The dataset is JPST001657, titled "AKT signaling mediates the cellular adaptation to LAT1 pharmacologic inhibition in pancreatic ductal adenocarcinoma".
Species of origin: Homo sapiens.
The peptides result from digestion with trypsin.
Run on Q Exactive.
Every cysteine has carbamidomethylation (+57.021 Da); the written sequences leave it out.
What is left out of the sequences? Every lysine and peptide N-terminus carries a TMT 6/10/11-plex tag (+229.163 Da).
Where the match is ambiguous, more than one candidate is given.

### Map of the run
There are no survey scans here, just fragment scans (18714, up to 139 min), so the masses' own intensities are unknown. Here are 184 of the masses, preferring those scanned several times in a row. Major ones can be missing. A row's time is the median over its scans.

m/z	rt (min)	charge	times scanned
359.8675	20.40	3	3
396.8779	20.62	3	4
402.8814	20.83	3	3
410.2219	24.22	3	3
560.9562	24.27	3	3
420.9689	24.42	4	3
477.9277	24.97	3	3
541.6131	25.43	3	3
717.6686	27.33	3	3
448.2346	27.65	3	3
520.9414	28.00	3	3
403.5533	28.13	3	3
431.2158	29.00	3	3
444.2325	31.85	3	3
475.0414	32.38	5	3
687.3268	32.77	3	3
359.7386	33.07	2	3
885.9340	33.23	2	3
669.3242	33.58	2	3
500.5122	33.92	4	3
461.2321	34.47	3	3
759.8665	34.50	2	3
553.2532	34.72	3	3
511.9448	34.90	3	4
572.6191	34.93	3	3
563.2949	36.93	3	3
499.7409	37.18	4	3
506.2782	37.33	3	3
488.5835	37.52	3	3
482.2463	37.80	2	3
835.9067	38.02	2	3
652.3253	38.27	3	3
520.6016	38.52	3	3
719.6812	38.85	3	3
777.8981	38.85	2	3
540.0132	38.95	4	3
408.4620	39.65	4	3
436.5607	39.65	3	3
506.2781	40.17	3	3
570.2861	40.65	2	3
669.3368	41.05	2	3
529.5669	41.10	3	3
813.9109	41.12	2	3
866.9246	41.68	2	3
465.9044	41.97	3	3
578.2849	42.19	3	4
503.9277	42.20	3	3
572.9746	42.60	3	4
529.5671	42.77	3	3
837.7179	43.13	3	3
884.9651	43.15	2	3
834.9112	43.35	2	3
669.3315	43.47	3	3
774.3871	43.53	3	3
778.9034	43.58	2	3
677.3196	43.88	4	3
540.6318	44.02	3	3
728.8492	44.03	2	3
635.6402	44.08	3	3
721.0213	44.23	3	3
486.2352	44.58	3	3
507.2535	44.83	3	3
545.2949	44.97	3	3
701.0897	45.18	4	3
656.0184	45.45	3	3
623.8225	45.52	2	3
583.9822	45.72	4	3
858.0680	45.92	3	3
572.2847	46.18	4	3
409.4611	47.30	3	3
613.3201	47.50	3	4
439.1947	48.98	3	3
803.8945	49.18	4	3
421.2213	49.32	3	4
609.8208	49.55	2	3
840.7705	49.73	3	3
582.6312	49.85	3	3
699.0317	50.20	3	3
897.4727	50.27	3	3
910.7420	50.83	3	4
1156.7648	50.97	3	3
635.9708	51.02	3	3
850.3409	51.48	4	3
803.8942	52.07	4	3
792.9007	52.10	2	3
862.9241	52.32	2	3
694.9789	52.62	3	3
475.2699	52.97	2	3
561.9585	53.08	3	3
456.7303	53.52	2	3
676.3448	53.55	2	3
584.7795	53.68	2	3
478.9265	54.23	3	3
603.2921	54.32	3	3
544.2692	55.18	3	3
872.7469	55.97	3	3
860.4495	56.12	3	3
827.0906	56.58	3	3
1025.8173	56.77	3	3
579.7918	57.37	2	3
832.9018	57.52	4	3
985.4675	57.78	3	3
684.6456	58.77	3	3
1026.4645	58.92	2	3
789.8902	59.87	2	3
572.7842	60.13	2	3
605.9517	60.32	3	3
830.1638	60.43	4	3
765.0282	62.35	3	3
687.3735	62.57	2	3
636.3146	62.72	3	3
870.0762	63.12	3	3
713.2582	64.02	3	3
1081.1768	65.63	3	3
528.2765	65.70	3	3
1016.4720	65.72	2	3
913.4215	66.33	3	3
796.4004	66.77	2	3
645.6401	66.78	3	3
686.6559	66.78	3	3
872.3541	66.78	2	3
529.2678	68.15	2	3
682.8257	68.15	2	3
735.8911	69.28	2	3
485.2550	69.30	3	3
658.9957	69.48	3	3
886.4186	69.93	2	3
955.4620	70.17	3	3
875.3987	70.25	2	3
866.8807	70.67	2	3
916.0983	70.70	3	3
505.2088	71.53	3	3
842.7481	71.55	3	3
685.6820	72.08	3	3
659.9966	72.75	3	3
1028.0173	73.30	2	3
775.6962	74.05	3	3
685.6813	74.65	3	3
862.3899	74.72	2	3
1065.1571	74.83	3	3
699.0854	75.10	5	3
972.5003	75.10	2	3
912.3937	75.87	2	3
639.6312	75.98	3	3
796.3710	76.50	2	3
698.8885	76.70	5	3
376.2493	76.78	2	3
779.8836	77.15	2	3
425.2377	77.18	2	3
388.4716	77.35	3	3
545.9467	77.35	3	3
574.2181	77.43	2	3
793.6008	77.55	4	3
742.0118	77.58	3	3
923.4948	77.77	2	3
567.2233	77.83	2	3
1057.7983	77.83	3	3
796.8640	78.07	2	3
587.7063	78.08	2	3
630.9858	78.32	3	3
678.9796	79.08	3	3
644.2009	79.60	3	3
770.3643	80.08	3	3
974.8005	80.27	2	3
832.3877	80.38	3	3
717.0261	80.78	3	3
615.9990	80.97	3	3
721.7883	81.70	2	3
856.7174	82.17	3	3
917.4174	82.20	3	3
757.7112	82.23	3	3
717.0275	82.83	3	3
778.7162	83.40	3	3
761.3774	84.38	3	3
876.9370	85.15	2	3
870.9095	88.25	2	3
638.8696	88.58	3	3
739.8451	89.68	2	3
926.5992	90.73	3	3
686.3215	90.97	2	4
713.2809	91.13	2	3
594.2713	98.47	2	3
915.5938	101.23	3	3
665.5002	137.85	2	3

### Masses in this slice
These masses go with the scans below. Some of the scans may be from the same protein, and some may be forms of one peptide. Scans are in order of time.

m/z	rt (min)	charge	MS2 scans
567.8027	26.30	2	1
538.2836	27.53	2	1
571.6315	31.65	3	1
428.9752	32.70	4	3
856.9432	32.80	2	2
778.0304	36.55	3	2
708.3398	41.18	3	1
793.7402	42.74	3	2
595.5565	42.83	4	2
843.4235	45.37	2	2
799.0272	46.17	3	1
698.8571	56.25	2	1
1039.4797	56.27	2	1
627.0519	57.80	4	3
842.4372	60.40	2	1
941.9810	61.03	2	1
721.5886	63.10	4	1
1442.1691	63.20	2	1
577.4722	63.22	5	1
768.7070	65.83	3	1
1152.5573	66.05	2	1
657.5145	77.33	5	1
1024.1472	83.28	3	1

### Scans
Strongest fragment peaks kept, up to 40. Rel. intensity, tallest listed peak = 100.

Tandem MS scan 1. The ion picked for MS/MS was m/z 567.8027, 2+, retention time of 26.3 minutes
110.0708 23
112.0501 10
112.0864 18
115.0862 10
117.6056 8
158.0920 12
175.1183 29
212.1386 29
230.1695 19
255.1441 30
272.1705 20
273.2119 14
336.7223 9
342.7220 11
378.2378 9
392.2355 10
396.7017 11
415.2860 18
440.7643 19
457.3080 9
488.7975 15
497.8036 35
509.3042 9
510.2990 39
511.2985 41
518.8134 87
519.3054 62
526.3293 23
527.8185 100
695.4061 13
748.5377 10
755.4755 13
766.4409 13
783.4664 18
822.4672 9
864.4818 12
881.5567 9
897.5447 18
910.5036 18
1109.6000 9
Peptide call: ARS[+79.9663]PAAPR
How sure: 0.99
From: GAS2-like protein 1 (GAS2L1, Q99501)
Interpreted peaks: 112.09 = imm R-NH3; 158.09 = y1-NH3; 175.12 = y1; 230.17 = tag ion; 255.14 = y2-NH3; 272.17 = y2; 273.21 = a1; 396.70 = b5++; 457.31 = b2; 511.30 = y5; 518.81 = precursor-H3PO4++; 526.33 = b3-H3PO4

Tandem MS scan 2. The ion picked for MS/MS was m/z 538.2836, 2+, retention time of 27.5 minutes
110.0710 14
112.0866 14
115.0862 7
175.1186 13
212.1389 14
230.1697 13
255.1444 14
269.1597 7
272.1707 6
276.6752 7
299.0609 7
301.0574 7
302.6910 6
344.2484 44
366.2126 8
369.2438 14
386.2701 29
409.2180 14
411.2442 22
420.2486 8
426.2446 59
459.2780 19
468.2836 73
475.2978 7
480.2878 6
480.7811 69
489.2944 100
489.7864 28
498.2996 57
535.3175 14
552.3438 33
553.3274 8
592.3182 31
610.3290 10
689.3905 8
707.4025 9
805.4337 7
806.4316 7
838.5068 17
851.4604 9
Peptide call: RPS[+79.9663]PGPR
How sure: 0.99
From: Katanin p60 ATPase-containing subunit A1 (KATNA1, O75449)
Interpreted peaks: 112.09 = imm R-NH3; 175.12 = y1; 230.17 = tag ion; 255.14 = y2-NH3; 272.17 = y2; 386.27 = b1; 409.22 = y4-NH3; 426.24 = y4; 489.29 = precursor-H3PO4++; 552.34 = b3-H3PO4; 592.32 = y6-H3PO4

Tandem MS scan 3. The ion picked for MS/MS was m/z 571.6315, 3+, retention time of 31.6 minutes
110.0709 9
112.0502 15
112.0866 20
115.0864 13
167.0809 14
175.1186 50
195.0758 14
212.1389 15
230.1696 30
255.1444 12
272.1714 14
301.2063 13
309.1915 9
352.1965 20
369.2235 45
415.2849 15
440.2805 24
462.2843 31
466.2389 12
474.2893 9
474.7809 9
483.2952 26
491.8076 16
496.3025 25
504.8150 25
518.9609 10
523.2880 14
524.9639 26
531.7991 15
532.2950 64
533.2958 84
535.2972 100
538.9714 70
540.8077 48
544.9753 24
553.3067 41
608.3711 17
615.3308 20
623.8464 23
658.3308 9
Peptide call: ARPAPSRDPS[+79.9663]PPR
How sure: 0.90
Could also be: ARPAPS[+79.9663]RDPSPPR (confidence 0.10)
The doubt is over which residue is modified.
From: Nucleolar MIF4G domain-containing protein 1 (NOM1, Q5C9Z4)
Interpreted peaks (top candidate): 112.09 = imm R-NH3; 175.12 = y1; 230.17 = tag ion; 255.14 = y2-NH3; 272.17 = y2; 301.21 = b1; 352.20 = y3-NH3; 369.22 = y3; 440.28 = b2-NH3; 474.29 = b7-H2O++; 474.78 = b7-NH3++; 483.30 = b7++; 531.80 = b8-H2O++; 532.30 = b8-NH3++; 535.30 = y5-H3PO4; 538.97 = precursor-H3PO4+++; 540.81 = b8++; 608.37 = b4-NH3; 623.85 = b10-H3PO4++

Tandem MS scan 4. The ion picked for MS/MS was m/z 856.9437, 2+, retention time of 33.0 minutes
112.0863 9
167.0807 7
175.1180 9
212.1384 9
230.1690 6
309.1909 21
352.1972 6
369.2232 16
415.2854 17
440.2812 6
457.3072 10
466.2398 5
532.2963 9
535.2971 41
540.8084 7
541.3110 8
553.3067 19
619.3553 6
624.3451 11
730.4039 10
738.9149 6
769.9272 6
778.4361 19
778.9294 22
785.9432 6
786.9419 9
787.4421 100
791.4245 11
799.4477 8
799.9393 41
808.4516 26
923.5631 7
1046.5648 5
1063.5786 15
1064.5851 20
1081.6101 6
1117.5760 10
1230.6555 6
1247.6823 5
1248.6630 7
Same neutral mass as scan 3, in a different charge state. Recurring here: that scan's b8++, y1 and y3.
Peptide call: ARPAPSRDPS[+79.9663]PPR
How sure: 0.90
From: Nucleolar MIF4G domain-containing protein 1 (NOM1, Q5C9Z4)
Interpreted peaks: 112.09 = imm R-NH3; 175.12 = y1; 230.17 = tag ion; 352.20 = y3-NH3; 369.22 = y3; 440.28 = b2-NH3; 457.31 = b2; 532.30 = b8-NH3++; 535.30 = y5-H3PO4; 540.81 = b8++; 541.31 = b8++ M+1; 1063.58 = b8-NH3

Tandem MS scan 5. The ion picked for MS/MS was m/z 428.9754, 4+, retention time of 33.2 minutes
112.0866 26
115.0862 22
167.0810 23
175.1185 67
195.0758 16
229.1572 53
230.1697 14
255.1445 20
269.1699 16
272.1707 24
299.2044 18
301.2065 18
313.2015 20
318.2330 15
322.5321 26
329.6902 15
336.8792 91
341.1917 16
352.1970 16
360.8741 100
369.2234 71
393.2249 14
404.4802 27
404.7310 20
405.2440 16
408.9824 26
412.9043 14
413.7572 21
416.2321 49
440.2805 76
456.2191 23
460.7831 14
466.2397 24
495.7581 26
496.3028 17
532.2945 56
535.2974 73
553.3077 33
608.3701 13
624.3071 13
Same neutral mass as scan 3, in a different charge state, but 2 min later. Shared peaks include scan 3's b1, y1, y2 and y3.
Peptide call: ARPAPSRDPS[+79.9663]PPR
How sure: 0.85
Could also be: ARPAPS[+79.9663]RDPSPPR (confidence 0.15)
The doubt is over which residue is modified.
From: Nucleolar MIF4G domain-containing protein 1 (NOM1, Q5C9Z4)
Interpreted peaks (top candidate): 112.09 = imm R-NH3; 175.12 = y1; 229.16 = b2++; 230.17 = tag ion; 255.14 = y2-NH3; 269.17 = b3-NH3++; 272.17 = y2; 301.21 = b1; 313.20 = b4++; 322.53 = b7+++; 341.19 = int(PSR); 352.20 = y3-NH3; 360.87 = b8+++; 369.22 = y3; 393.22 = b9+++; 404.48 = precursor-H3PO4++++; 404.73 = precursor-H3PO4++++ M+1; 405.24 = b6++; 440.28 = b2-NH3; 456.22 = int(PSRD); 495.76 = y9-H3PO4++; 532.29 = b8-NH3++; 535.30 = y5-H3PO4; 608.37 = b4-NH3; 624.31 = int(PAPSRD)

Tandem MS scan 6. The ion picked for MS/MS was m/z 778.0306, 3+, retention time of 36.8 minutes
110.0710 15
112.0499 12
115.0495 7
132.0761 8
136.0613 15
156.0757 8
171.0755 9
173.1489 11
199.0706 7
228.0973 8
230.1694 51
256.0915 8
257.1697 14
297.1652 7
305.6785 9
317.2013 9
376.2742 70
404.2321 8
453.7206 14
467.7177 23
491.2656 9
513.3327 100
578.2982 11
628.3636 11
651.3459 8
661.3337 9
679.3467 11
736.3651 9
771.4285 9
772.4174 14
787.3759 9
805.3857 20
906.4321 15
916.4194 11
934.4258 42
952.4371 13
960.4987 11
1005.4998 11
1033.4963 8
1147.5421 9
Peptide call: SSSSTGS[+79.9663]EVGGQSTGSNHK
How sure: 0.85
Could also be: SSSSTGSEVGGQS[+79.9663]TGSNHK (confidence 0.15)
The doubt is over which residue is modified.
From: Trinucleotide repeat-containing gene 6B protein (TNRC6B, Q9UPQ9)
Interpreted peaks (top candidate): 110.07 = imm H; 115.05 = int(GG); 230.17 = tag ion; 257.17 = y2++; 305.68 = y3-NH3++; 317.20 = b1; 376.27 = y1; 404.23 = b2; 491.27 = b3; 513.33 = y2; 578.30 = b4; 651.35 = a5; 661.33 = b5-H2O; 679.35 = b5; 736.37 = b6; 771.43 = y5; 805.39 = b7-H3PO4; 934.43 = b8-H3PO4; 1033.50 = b9-H3PO4; 1147.54 = b11-H3PO4

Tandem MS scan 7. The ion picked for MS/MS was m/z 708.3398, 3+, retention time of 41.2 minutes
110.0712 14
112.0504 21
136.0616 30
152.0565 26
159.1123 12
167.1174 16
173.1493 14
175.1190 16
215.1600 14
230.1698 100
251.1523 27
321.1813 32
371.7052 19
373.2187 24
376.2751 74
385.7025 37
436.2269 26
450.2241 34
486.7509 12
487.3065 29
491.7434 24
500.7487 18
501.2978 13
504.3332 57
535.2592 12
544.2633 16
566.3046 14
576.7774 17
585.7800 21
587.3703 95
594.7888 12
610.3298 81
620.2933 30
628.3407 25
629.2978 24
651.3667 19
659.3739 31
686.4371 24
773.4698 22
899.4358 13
Peptide call: RDAS[+79.9663]EETSTSVM[+15.9949]QK
How sure: 0.99
From: Nonsense-mediated mRNA decay factor SMG9 (SMG9, Q9H0W8)
Interpreted peaks: 230.17 = tag ion; 251.15 = b2++; 321.18 = b4-H3PO4++; 376.28 = y1; 385.70 = b5-H3PO4++; 450.22 = b6-H3PO4++; 487.31 = y2-NH3; 500.75 = b7-H3PO4++; 501.30 = b2; 504.33 = y2; 544.26 = b8-H3PO4++; 587.37 = y3-CH4SO; 594.79 = b9-H3PO4++; 651.37 = y3; 686.44 = y4-CH4SO; 773.47 = y5-CH4SO; 899.44 = b6-H3PO4

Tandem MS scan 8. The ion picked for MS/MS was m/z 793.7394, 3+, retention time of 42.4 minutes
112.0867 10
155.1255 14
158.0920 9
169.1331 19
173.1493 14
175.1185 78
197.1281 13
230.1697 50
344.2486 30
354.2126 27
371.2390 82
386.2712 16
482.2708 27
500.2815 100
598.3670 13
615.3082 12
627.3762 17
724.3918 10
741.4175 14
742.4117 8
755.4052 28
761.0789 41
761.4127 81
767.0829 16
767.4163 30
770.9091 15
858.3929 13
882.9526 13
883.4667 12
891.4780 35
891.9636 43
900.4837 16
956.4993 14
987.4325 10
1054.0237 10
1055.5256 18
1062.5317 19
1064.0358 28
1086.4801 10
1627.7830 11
Peptide call: RT[+79.9663]ASNPKVENEDEPVR
How sure: 0.55
Could also be: RTAS[+79.9663]NPKVENEDEPVR (confidence 0.40)
The doubt is over which residue is modified.
From: Isoform 2 of Phosphatidylinositol 4-kinase beta (PI4KB, Q9UBF8-2)
Interpreted peaks (top candidate): 112.09 = imm R-NH3; 158.09 = y1-NH3; 169.13 = int(PV-CO); 175.12 = y1; 197.13 = int(PV); 230.17 = tag ion; 354.21 = y3-NH3; 371.24 = y3; 386.27 = b1; 482.27 = y4-H2O; 500.28 = y4; 598.37 = b7-H3PO4++; 615.31 = y5; 627.38 = b4-H3PO4; 741.42 = b5-H3PO4; 761.08 = precursor-H3PO4+++; 761.41 = b9++; 770.91 = y11++; 858.39 = y7; 882.95 = b11++; 891.48 = b12-H3PO4++; 987.43 = y8

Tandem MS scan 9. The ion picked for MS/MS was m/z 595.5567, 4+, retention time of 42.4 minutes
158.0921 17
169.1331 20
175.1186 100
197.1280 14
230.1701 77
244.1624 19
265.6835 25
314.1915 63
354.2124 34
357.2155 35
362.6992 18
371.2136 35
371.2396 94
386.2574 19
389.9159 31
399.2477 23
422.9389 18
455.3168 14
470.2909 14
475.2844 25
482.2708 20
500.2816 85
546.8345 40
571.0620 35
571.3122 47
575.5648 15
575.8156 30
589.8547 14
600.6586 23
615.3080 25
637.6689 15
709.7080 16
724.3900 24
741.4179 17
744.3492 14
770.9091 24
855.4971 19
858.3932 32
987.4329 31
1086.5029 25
Peptide call: RTAS[+79.9663]NPKVENEDEPVR
How sure: 0.95
From: Isoform 2 of Phosphatidylinositol 4-kinase beta (PI4KB, Q9UBF8-2)
Interpreted peaks: 158.09 = y1-NH3; 169.13 = int(PV-CO); 175.12 = y1; 197.13 = int(PV); 230.17 = tag ion; 244.16 = b2++; 314.19 = b4-H3PO4++; 354.21 = y3-NH3; 371.21 = b5-H3PO4++; 371.24 = y3; 455.32 = int(PK); 470.29 = b2-NH3; 482.27 = y4-H2O; 500.28 = y4; 571.06 = precursor-H3PO4++++; 571.31 = precursor-H3PO4++++ M+1; 615.31 = y5; 741.42 = b5-H3PO4; 744.35 = y6; 770.91 = y11++; 858.39 = y7; 987.43 = y8; 1086.50 = y9

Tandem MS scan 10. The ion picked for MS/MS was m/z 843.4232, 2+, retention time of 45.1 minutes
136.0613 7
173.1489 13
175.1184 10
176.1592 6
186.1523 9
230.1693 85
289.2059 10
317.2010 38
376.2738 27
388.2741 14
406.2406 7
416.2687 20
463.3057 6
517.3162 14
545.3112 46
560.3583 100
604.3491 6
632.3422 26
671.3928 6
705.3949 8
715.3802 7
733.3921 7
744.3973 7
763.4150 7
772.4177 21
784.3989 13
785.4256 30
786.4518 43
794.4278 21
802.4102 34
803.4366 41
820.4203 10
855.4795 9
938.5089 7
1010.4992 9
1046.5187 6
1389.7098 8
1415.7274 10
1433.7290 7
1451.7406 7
Peptide call: SVESTS[+79.9663]PEPSK
How sure: 0.99
From: Protein SON (SON, P18583)
Interpreted peaks: 230.17 = tag ion; 289.21 = a1; 317.20 = b1; 376.27 = y1; 388.27 = a2; 416.27 = b2; 463.31 = y2; 517.32 = a3; 545.31 = b3; 560.36 = y3; 604.35 = a4; 632.34 = b4; 671.39 = y4-H2O; 705.39 = a5; 715.38 = b5-H2O; 733.39 = b5; 786.45 = y5; 794.43 = precursor-H3PO4++; 802.41 = b6-H3PO4; 855.48 = y6-H3PO4

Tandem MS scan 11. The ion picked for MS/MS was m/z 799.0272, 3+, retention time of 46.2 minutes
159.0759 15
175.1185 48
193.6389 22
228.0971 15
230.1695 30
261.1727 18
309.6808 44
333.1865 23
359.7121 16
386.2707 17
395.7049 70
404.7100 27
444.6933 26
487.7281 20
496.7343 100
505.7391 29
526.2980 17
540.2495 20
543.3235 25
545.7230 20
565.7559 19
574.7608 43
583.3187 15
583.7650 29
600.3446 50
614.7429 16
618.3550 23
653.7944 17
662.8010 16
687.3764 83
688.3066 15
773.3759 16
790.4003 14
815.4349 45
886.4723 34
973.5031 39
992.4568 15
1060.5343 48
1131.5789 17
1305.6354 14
Peptide call: RYS[+79.9663]GDSDSSASSAQSGPLGTR
How sure: 0.99
From: GAS2-like protein 1 (GAS2L1, Q99501)
Interpreted peaks: 159.08 = int(SA); 175.12 = y1; 193.64 = b1++; 230.17 = tag ion; 309.68 = b3-H3PO4++; 333.19 = y3; 386.27 = b1; 395.70 = b5-H3PO4++; 444.69 = b5++; 496.73 = b7-H3PO4++; 526.30 = y5-NH3; 540.25 = b8-H3PO4++; 543.32 = y5; 545.72 = b7++; 583.32 = y6-NH3; 583.77 = b9-H3PO4++; 600.34 = y6; 618.36 = b3-H3PO4; 662.80 = b11-H3PO4++; 687.38 = y7; 790.40 = b5-H3PO4; 815.43 = y8; 886.47 = y9; 973.50 = y10; 992.46 = b7-H3PO4; 1060.53 = y11; 1131.58 = y12; 1305.64 = y14

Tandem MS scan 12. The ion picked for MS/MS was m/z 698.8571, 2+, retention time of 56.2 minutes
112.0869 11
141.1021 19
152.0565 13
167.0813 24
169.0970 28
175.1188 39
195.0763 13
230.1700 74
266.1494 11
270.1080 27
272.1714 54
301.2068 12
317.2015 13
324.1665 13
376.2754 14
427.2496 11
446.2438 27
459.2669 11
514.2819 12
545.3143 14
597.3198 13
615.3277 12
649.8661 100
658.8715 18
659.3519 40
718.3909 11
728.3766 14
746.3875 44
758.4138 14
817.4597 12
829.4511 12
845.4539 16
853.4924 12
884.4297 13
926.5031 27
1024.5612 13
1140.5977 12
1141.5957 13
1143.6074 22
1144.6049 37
Peptide call: SEVNSVLS[+79.9663]PR
How sure: 0.99
From: Pumilio homolog 1 (PUM1, Q14671)
Interpreted peaks: 112.09 = imm R-NH3; 175.12 = y1; 230.17 = tag ion; 272.17 = y2; 317.20 = b1; 427.25 = y8-H3PO4++; 446.24 = b2; 545.31 = b3; 649.87 = precursor-H3PO4++; 659.35 = b4; 718.39 = a5; 728.38 = b5-H2O; 746.39 = b5; 817.46 = a6; 845.45 = b6; 853.49 = y8-H3PO4

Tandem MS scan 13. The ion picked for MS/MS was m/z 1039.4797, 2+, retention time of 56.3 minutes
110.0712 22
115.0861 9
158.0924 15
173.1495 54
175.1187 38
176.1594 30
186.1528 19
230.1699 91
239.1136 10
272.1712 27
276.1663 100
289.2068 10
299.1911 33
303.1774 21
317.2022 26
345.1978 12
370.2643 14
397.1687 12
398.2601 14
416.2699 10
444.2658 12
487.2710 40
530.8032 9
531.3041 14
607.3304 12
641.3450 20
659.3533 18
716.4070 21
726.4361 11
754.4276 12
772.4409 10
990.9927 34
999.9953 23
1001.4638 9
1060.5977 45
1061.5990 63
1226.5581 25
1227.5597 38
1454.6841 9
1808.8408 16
Peptide call: S[+79.9663]VENLPECGITHEQR
How sure: 0.75
Could also be: SVENLPECGIT[+79.9663]HEQR (confidence 0.10)
The doubt is over which residue is modified.
From: Isoform 2 of Phosphatidylinositol 4-kinase beta (PI4KB, Q9UBF8-2) (or a close relative)
Interpreted peaks (top candidate): 110.07 = imm H; 158.09 = y1-NH3; 175.12 = y1; 230.17 = tag ion; 303.18 = y2; 397.17 = b1; 398.26 = b2-H3PO4; 641.35 = b4-H3PO4; 754.43 = b5-H3PO4; 1226.56 = y10; 1227.56 = y10 M+1

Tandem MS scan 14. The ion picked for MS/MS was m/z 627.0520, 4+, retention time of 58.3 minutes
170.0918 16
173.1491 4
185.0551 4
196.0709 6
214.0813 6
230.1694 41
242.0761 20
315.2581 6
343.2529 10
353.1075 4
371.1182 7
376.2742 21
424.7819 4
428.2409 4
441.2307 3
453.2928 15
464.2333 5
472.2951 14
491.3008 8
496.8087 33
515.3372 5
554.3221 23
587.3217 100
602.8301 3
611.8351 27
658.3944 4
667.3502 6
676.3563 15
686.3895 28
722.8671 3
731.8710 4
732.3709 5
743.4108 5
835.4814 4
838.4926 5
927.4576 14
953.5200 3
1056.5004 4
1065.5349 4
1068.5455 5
Peptide call: IEDVGS[+79.9663]DEEDDSGKDK
How sure: 0.99
From: Heat shock protein HSP 90-beta (HSP90AB1, P08238) (or a close relative)
Interpreted peaks: 230.17 = tag ion; 315.26 = a1; 343.25 = b1; 376.27 = y1; 424.78 = y3++; 453.29 = y4++; 472.30 = b2; 491.30 = y2; 496.81 = y5++; 554.32 = y6++; 587.32 = b3; 602.83 = y7-H2O++; 611.84 = y7++; 658.39 = a4; 667.35 = y8-H2O++; 676.36 = y8++; 686.39 = b4; 731.87 = y9-H2O++; 732.37 = y9-NH3++; 743.41 = b5; 927.46 = b7-H3PO4; 1056.50 = b8-H3PO4

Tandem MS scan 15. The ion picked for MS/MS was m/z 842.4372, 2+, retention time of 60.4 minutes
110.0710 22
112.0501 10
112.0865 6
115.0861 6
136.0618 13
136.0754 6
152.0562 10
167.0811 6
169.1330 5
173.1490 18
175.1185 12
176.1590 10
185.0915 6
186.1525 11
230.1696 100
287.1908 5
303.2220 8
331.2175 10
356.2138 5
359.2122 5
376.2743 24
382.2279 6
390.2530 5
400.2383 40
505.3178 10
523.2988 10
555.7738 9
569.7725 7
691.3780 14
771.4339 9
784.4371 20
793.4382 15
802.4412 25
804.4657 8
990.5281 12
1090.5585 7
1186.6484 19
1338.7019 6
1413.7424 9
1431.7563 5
Peptide call: TS[+79.9663]PVGEIGEEK
How sure: 0.99
From: Protein SON (SON, P18583)
Interpreted peaks: 230.17 = tag ion; 303.22 = a1; 331.22 = b1; 376.27 = y1; 400.24 = b2-H3PO4; 505.32 = y2; 691.38 = y4; 793.44 = precursor-H3PO4++; 804.47 = y5; 990.53 = y7; 1186.65 = y9

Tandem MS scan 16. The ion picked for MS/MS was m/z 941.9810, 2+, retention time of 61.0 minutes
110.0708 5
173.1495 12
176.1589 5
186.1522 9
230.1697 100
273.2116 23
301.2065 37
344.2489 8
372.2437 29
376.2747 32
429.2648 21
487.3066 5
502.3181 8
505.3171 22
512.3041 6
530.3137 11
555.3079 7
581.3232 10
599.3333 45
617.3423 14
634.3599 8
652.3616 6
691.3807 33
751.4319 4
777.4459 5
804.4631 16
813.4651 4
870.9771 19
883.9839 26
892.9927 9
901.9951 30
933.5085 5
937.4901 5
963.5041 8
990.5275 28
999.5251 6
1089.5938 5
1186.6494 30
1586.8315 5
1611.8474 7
Against scan 15, the neutral mass is about 199.09 Da heavier. The peaks in common include that scan's y1, y2, y4, y5, y7 and y9. Shifted by that mass: scan 15's b1 to 530.31 (b4 here).
Peptide call: AAGTS[+79.9663]PVGEIGEEK
How sure: 0.98
From: Protein SON (SON, P18583)
Interpreted peaks: 230.17 = tag ion; 273.21 = a1; 301.21 = b1; 344.25 = a2; 372.24 = b2; 376.27 = y1; 429.26 = b3; 487.31 = y2-H2O; 502.32 = a4; 505.32 = y2; 512.30 = b4-H2O; 530.31 = b4; 599.33 = b5-H3PO4; 634.36 = y3; 691.38 = y4; 804.46 = y5; 892.99 = precursor-H3PO4++; 933.51 = y6; 990.53 = y7; 1089.59 = y8; 1186.65 = y9

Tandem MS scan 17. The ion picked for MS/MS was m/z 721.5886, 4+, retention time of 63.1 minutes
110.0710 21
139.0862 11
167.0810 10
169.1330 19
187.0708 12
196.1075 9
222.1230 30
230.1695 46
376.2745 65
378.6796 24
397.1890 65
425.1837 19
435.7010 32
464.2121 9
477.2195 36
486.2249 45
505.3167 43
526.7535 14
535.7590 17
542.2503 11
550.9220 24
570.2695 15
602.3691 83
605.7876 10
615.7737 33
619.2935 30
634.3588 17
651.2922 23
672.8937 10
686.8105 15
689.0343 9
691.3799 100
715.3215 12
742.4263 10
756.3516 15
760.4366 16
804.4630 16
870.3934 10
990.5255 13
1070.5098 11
Relative to scan 16, the neutral mass is about 1000.38 Da heavier. Recurring here: that scan's y1, y2, y3, y4, y5 and y7.
Peptide call: EMEHNTVCAAGTS[+79.9663]PVGEIGEEK
How sure: 0.85
Could also be: EMEHNTVCAAGT[+79.9663]SPVGEIGEEK (confidence 0.15)
The doubt is over which residue is modified.
From: Protein SON (SON, P18583)
Interpreted peaks (top candidate): 110.07 = imm H; 187.07 = int(GE); 230.17 = tag ion; 376.27 = y1; 378.68 = b4++; 435.70 = b5++; 477.22 = b6-H2O++; 486.22 = b6++; 505.32 = y2; 526.75 = b7-H2O++; 535.76 = b7++; 615.77 = b8++; 619.29 = b3; 634.36 = y3; 651.29 = b9++; 686.81 = b10++; 691.38 = y4; 715.32 = b11++; 756.35 = b4; 804.46 = y5; 870.39 = b5; 990.53 = y7; 1070.51 = b7

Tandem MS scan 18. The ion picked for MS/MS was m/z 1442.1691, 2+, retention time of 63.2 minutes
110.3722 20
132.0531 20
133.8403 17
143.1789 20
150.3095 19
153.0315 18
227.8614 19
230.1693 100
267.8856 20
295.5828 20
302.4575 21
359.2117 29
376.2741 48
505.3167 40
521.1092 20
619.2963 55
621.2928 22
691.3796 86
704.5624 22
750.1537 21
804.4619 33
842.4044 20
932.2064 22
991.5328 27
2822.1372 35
Peptide call: EMEHNTVCAAGTS[+79.9663]PVGEIGEEK
How sure: 0.40
Could also be: EMEHNT[+79.9663]VCAAGTSPVGEIGEEK (confidence 0.30); EMEHNTVCAAGT[+79.9663]SPVGEIGEEK (confidence 0.20)
The doubt is over which residue is modified.
From: Protein SON (SON, P18583)
Interpreted peaks (top candidate): 230.17 = tag ion; 359.21 = b1; 376.27 = y1; 505.32 = y2; 619.30 = b3; 691.38 = y4; 804.46 = y5

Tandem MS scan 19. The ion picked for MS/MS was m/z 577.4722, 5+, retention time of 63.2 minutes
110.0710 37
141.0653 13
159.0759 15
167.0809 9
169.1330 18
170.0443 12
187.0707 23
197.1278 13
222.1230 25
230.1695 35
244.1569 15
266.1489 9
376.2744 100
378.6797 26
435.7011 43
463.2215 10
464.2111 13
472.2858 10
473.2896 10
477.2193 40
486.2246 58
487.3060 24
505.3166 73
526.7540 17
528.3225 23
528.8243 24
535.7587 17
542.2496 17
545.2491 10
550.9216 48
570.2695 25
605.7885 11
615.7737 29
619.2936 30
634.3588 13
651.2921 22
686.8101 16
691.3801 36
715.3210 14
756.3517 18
The same neutral mass as scan 17, in a different charge state and at about the same time. The peaks in common include scan 17's b8++, b9++, b10++, b11++, y1, y2, y3 and y4.
Peptide call: EMEHNTVCAAGTS[+79.9663]PVGEIGEEK
How sure: 0.85
Could also be: EMEHNTVCAAGT[+79.9663]SPVGEIGEEK (confidence 0.15)
The doubt is over which residue is modified.
From: Protein SON (SON, P18583)
Interpreted peaks (top candidate): 110.07 = imm H; 141.07 = int(GT-H2O); 159.08 = int(GT); 169.13 = int(PV-CO); 187.07 = int(GE); 197.13 = int(PV); 230.17 = tag ion; 244.16 = y2-H2O++; 376.27 = y1; 378.68 = b4++; 435.70 = b5++; 477.22 = b6-H2O++; 486.22 = b6++; 487.31 = y2-H2O; 505.32 = y2; 526.75 = b7-H2O++; 535.76 = b7++; 615.77 = b8++; 619.29 = b3; 634.36 = y3; 651.29 = b9++; 686.81 = b10++; 691.38 = y4; 715.32 = b11++; 756.35 = b4

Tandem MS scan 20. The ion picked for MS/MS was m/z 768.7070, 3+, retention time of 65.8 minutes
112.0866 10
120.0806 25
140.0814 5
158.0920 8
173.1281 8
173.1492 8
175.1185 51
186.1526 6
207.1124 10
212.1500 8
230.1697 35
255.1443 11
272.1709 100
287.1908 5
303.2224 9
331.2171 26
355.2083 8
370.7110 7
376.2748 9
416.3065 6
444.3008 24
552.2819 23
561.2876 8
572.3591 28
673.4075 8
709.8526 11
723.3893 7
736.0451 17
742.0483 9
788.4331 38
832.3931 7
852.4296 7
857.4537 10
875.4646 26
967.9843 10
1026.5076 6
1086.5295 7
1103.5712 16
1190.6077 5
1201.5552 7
Peptide call: TLQTDSIDSFETQRT[+79.9663]PR
How sure: 0.95
From: Retinoblastoma-associated protein (RB1, P06400)
Interpreted peaks: 112.09 = imm R-NH3; 120.08 = imm F; 158.09 = y1-NH3; 175.12 = y1; 230.17 = tag ion; 255.14 = y2-NH3; 272.17 = y2; 303.22 = a1; 331.22 = b1; 355.21 = y3-H3PO4; 370.71 = y6-H3PO4++; 416.31 = a2; 444.30 = b2; 552.28 = y9-H3PO4++; 572.36 = b3; 673.41 = b4; 709.85 = y12-H3PO4++; 736.05 = precursor-H3PO4+++; 788.43 = b5; 857.45 = b6-H2O; 875.46 = b6; 967.98 = b15-H3PO4++; 1103.57 = b8; 1190.61 = b9

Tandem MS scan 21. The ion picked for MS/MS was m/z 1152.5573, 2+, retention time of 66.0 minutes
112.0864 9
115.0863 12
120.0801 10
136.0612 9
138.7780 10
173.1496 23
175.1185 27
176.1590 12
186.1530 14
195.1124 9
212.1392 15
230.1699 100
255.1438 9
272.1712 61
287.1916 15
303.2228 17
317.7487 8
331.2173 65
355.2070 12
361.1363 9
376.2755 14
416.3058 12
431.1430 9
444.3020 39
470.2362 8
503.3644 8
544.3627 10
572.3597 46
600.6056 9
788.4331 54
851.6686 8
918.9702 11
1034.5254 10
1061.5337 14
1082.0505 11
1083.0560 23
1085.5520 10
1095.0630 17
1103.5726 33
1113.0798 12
The same neutral mass as scan 20, in a different charge state and at about the same time. Recurring here: scan 20's b1, b2, b3, b5, b8, y1 and y2.
Peptide call: TLQTDSIDSFETQRT[+79.9663]PR
How sure: 0.95
From: Retinoblastoma-associated protein (RB1, P06400)
Interpreted peaks: 112.09 = imm R-NH3; 120.08 = imm F; 175.12 = y1; 230.17 = tag ion; 255.14 = y2-NH3; 272.17 = y2; 303.22 = a1; 331.22 = b1; 355.21 = y3-H3PO4; 416.31 = a2; 444.30 = b2; 544.36 = a3; 572.36 = b3; 788.43 = b5; 1103.57 = b8

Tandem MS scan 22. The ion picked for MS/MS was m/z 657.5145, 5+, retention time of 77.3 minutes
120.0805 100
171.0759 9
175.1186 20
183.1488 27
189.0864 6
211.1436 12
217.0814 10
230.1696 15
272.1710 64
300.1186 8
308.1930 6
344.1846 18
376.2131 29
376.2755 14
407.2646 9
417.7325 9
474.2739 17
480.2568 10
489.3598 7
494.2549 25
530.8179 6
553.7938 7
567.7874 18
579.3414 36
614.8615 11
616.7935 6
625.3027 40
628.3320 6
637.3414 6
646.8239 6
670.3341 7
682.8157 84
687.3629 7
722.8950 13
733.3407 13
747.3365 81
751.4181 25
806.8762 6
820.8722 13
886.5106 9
Peptide call: GREDVSNFDDEFTSEAPILT[+79.9663]PPREPR
How sure: 0.99
From: Serine/threonine-protein kinase N2 (PKN2, Q16513)
Interpreted peaks: 120.08 = imm F; 171.08 = int(TS-H2O); 175.12 = y1; 183.15 = int(PI-CO); 189.09 = int(TS); 211.14 = int(PI); 217.08 = int(SE); 230.17 = tag ion; 272.17 = y2; 344.18 = b4++; 376.21 = y6++; 417.73 = y7-H3PO4++; 474.27 = y8-H3PO4++; 480.26 = int(PPRE); 494.25 = b7++; 530.82 = y9-H3PO4++; 567.79 = b8++; 579.34 = y10-H3PO4++; 614.86 = y11-H3PO4++; 616.79 = b9-NH3++; 625.30 = b9++; 628.33 = y10++; 637.34 = y5-NH3; 670.33 = b4-NH3; 682.82 = b10++; 687.36 = b4; 722.90 = y13-H3PO4++; 747.34 = b11++; 751.42 = y6; 820.87 = b12++

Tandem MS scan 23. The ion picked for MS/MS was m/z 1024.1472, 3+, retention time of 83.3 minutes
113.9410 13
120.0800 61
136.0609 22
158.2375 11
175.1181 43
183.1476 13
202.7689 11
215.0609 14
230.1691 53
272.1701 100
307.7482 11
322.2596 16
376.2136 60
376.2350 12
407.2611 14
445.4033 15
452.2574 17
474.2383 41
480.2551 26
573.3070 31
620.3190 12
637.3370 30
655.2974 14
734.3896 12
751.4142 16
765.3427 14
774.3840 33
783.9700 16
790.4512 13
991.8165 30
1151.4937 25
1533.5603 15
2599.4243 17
Compared with scan 22, this peptide measures about 213.12 Da lighter. Shared peaks include scan 22's y1, y2, y6 and y6++. Shifted by that mass: that scan's b4 to 474.24 (b2 here).
Peptide call: EDVSNFDDEFTSEAPILT[+79.9663]PPREPR
How sure: 0.70
Could also be: EDVSNFDDEFTS[+79.9663]EAPILTPPREPR (confidence 0.10); EDVSNFDDEFT[+79.9663]SEAPILTPPREPR (confidence 0.10)
The doubt is over which residue is modified.
From: Serine/threonine-protein kinase N2 (PKN2, Q16513)
Interpreted peaks (top candidate): 120.08 = imm F; 175.12 = y1; 230.17 = tag ion; 272.17 = y2; 376.21 = y6++; 474.24 = b2; 480.26 = int(PPRE); 573.31 = b3; 637.34 = y5-NH3; 734.39 = y6-NH3; 751.41 = y6; 774.38 = b5; 1151.49 = b8

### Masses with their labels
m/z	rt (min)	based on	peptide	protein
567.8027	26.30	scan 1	ARS[+79.9663]PAAPR	GAS2L1
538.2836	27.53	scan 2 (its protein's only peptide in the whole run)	RPS[+79.9663]PGPR	KATNA1 (rests on one peptide)
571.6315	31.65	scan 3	ARPAPSRDPS[+79.9663]PPR (site uncertain)	NOM1
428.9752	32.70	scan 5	ARPAPSRDPS[+79.9663]PPR (site uncertain)	NOM1
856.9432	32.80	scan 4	ARPAPSRDPS[+79.9663]PPR	NOM1
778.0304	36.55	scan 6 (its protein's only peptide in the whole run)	SSSSTGS[+79.9663]EVGGQSTGSNHK (site uncertain)	TNRC6B (rests on one peptide)
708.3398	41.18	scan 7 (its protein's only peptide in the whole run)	RDAS[+79.9663]EETSTSVM[+15.9949]QK	SMG9 (rests on one peptide)
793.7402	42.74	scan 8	RT[+79.9663]ASNPKVENEDEPVR (site uncertain)	PI4KB
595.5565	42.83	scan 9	RTAS[+79.9663]NPKVENEDEPVR	PI4KB
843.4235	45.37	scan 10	SVESTS[+79.9663]PEPSK	SON
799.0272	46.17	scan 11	RYS[+79.9663]GDSDSSASSAQSGPLGTR	GAS2L1
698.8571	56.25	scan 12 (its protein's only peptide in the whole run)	SEVNSVLS[+79.9663]PR	PUM1 (rests on one peptide)
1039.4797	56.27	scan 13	S[+79.9663]VENLPECGITHEQR (site uncertain)	PI4KB (or a close relative)
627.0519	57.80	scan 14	IEDVGS[+79.9663]DEEDDSGKDK	HSP90AB1 (or a close relative)
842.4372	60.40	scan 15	TS[+79.9663]PVGEIGEEK	SON
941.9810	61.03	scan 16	AAGTS[+79.9663]PVGEIGEEK	SON
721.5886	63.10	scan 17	EMEHNTVCAAGTS[+79.9663]PVGEIGEEK (site uncertain)	SON
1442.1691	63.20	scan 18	EMEHNTVCAAGTS[+79.9663]PVGEIGEEK (site uncertain)	SON
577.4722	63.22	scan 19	EMEHNTVCAAGTS[+79.9663]PVGEIGEEK (site uncertain)	SON
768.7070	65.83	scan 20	TLQTDSIDSFETQRT[+79.9663]PR	RB1
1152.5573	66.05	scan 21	TLQTDSIDSFETQRT[+79.9663]PR	RB1
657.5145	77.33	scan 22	GREDVSNFDDEFTSEAPILT[+79.9663]PPREPR	PKN2
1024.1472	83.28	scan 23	EDVSNFDDEFTSEAPILT[+79.9663]PPREPR (site uncertain)	PKN2

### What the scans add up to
- Scans 1 and 11: 2 peptides of GAS2-like protein 1 (GAS2L1, Q99501). These scans cover residues 350-370 and 477-484 of its 681 residues.
- Scans 8, 9 and 13: 2 peptides of Isoform 2 of Phosphatidylinositol 4-kinase beta (PI4KB, Q9UBF8-2). These scans cover residues 291-306 and 413-427 of its 801 residues. 1 of the peptides could also come from a close relative.
- Scans 10, 15, 16, 17, 18 and 19: 4 peptides of Protein SON (SON, P18583). These scans cover residues 278-288 and 1544-1565 of its 2426 residues.
- Scans 22 and 23: 2 peptides of Serine/threonine-protein kinase N2 (PKN2, Q16513). These scans cover residues 939-964 of its 984 residues.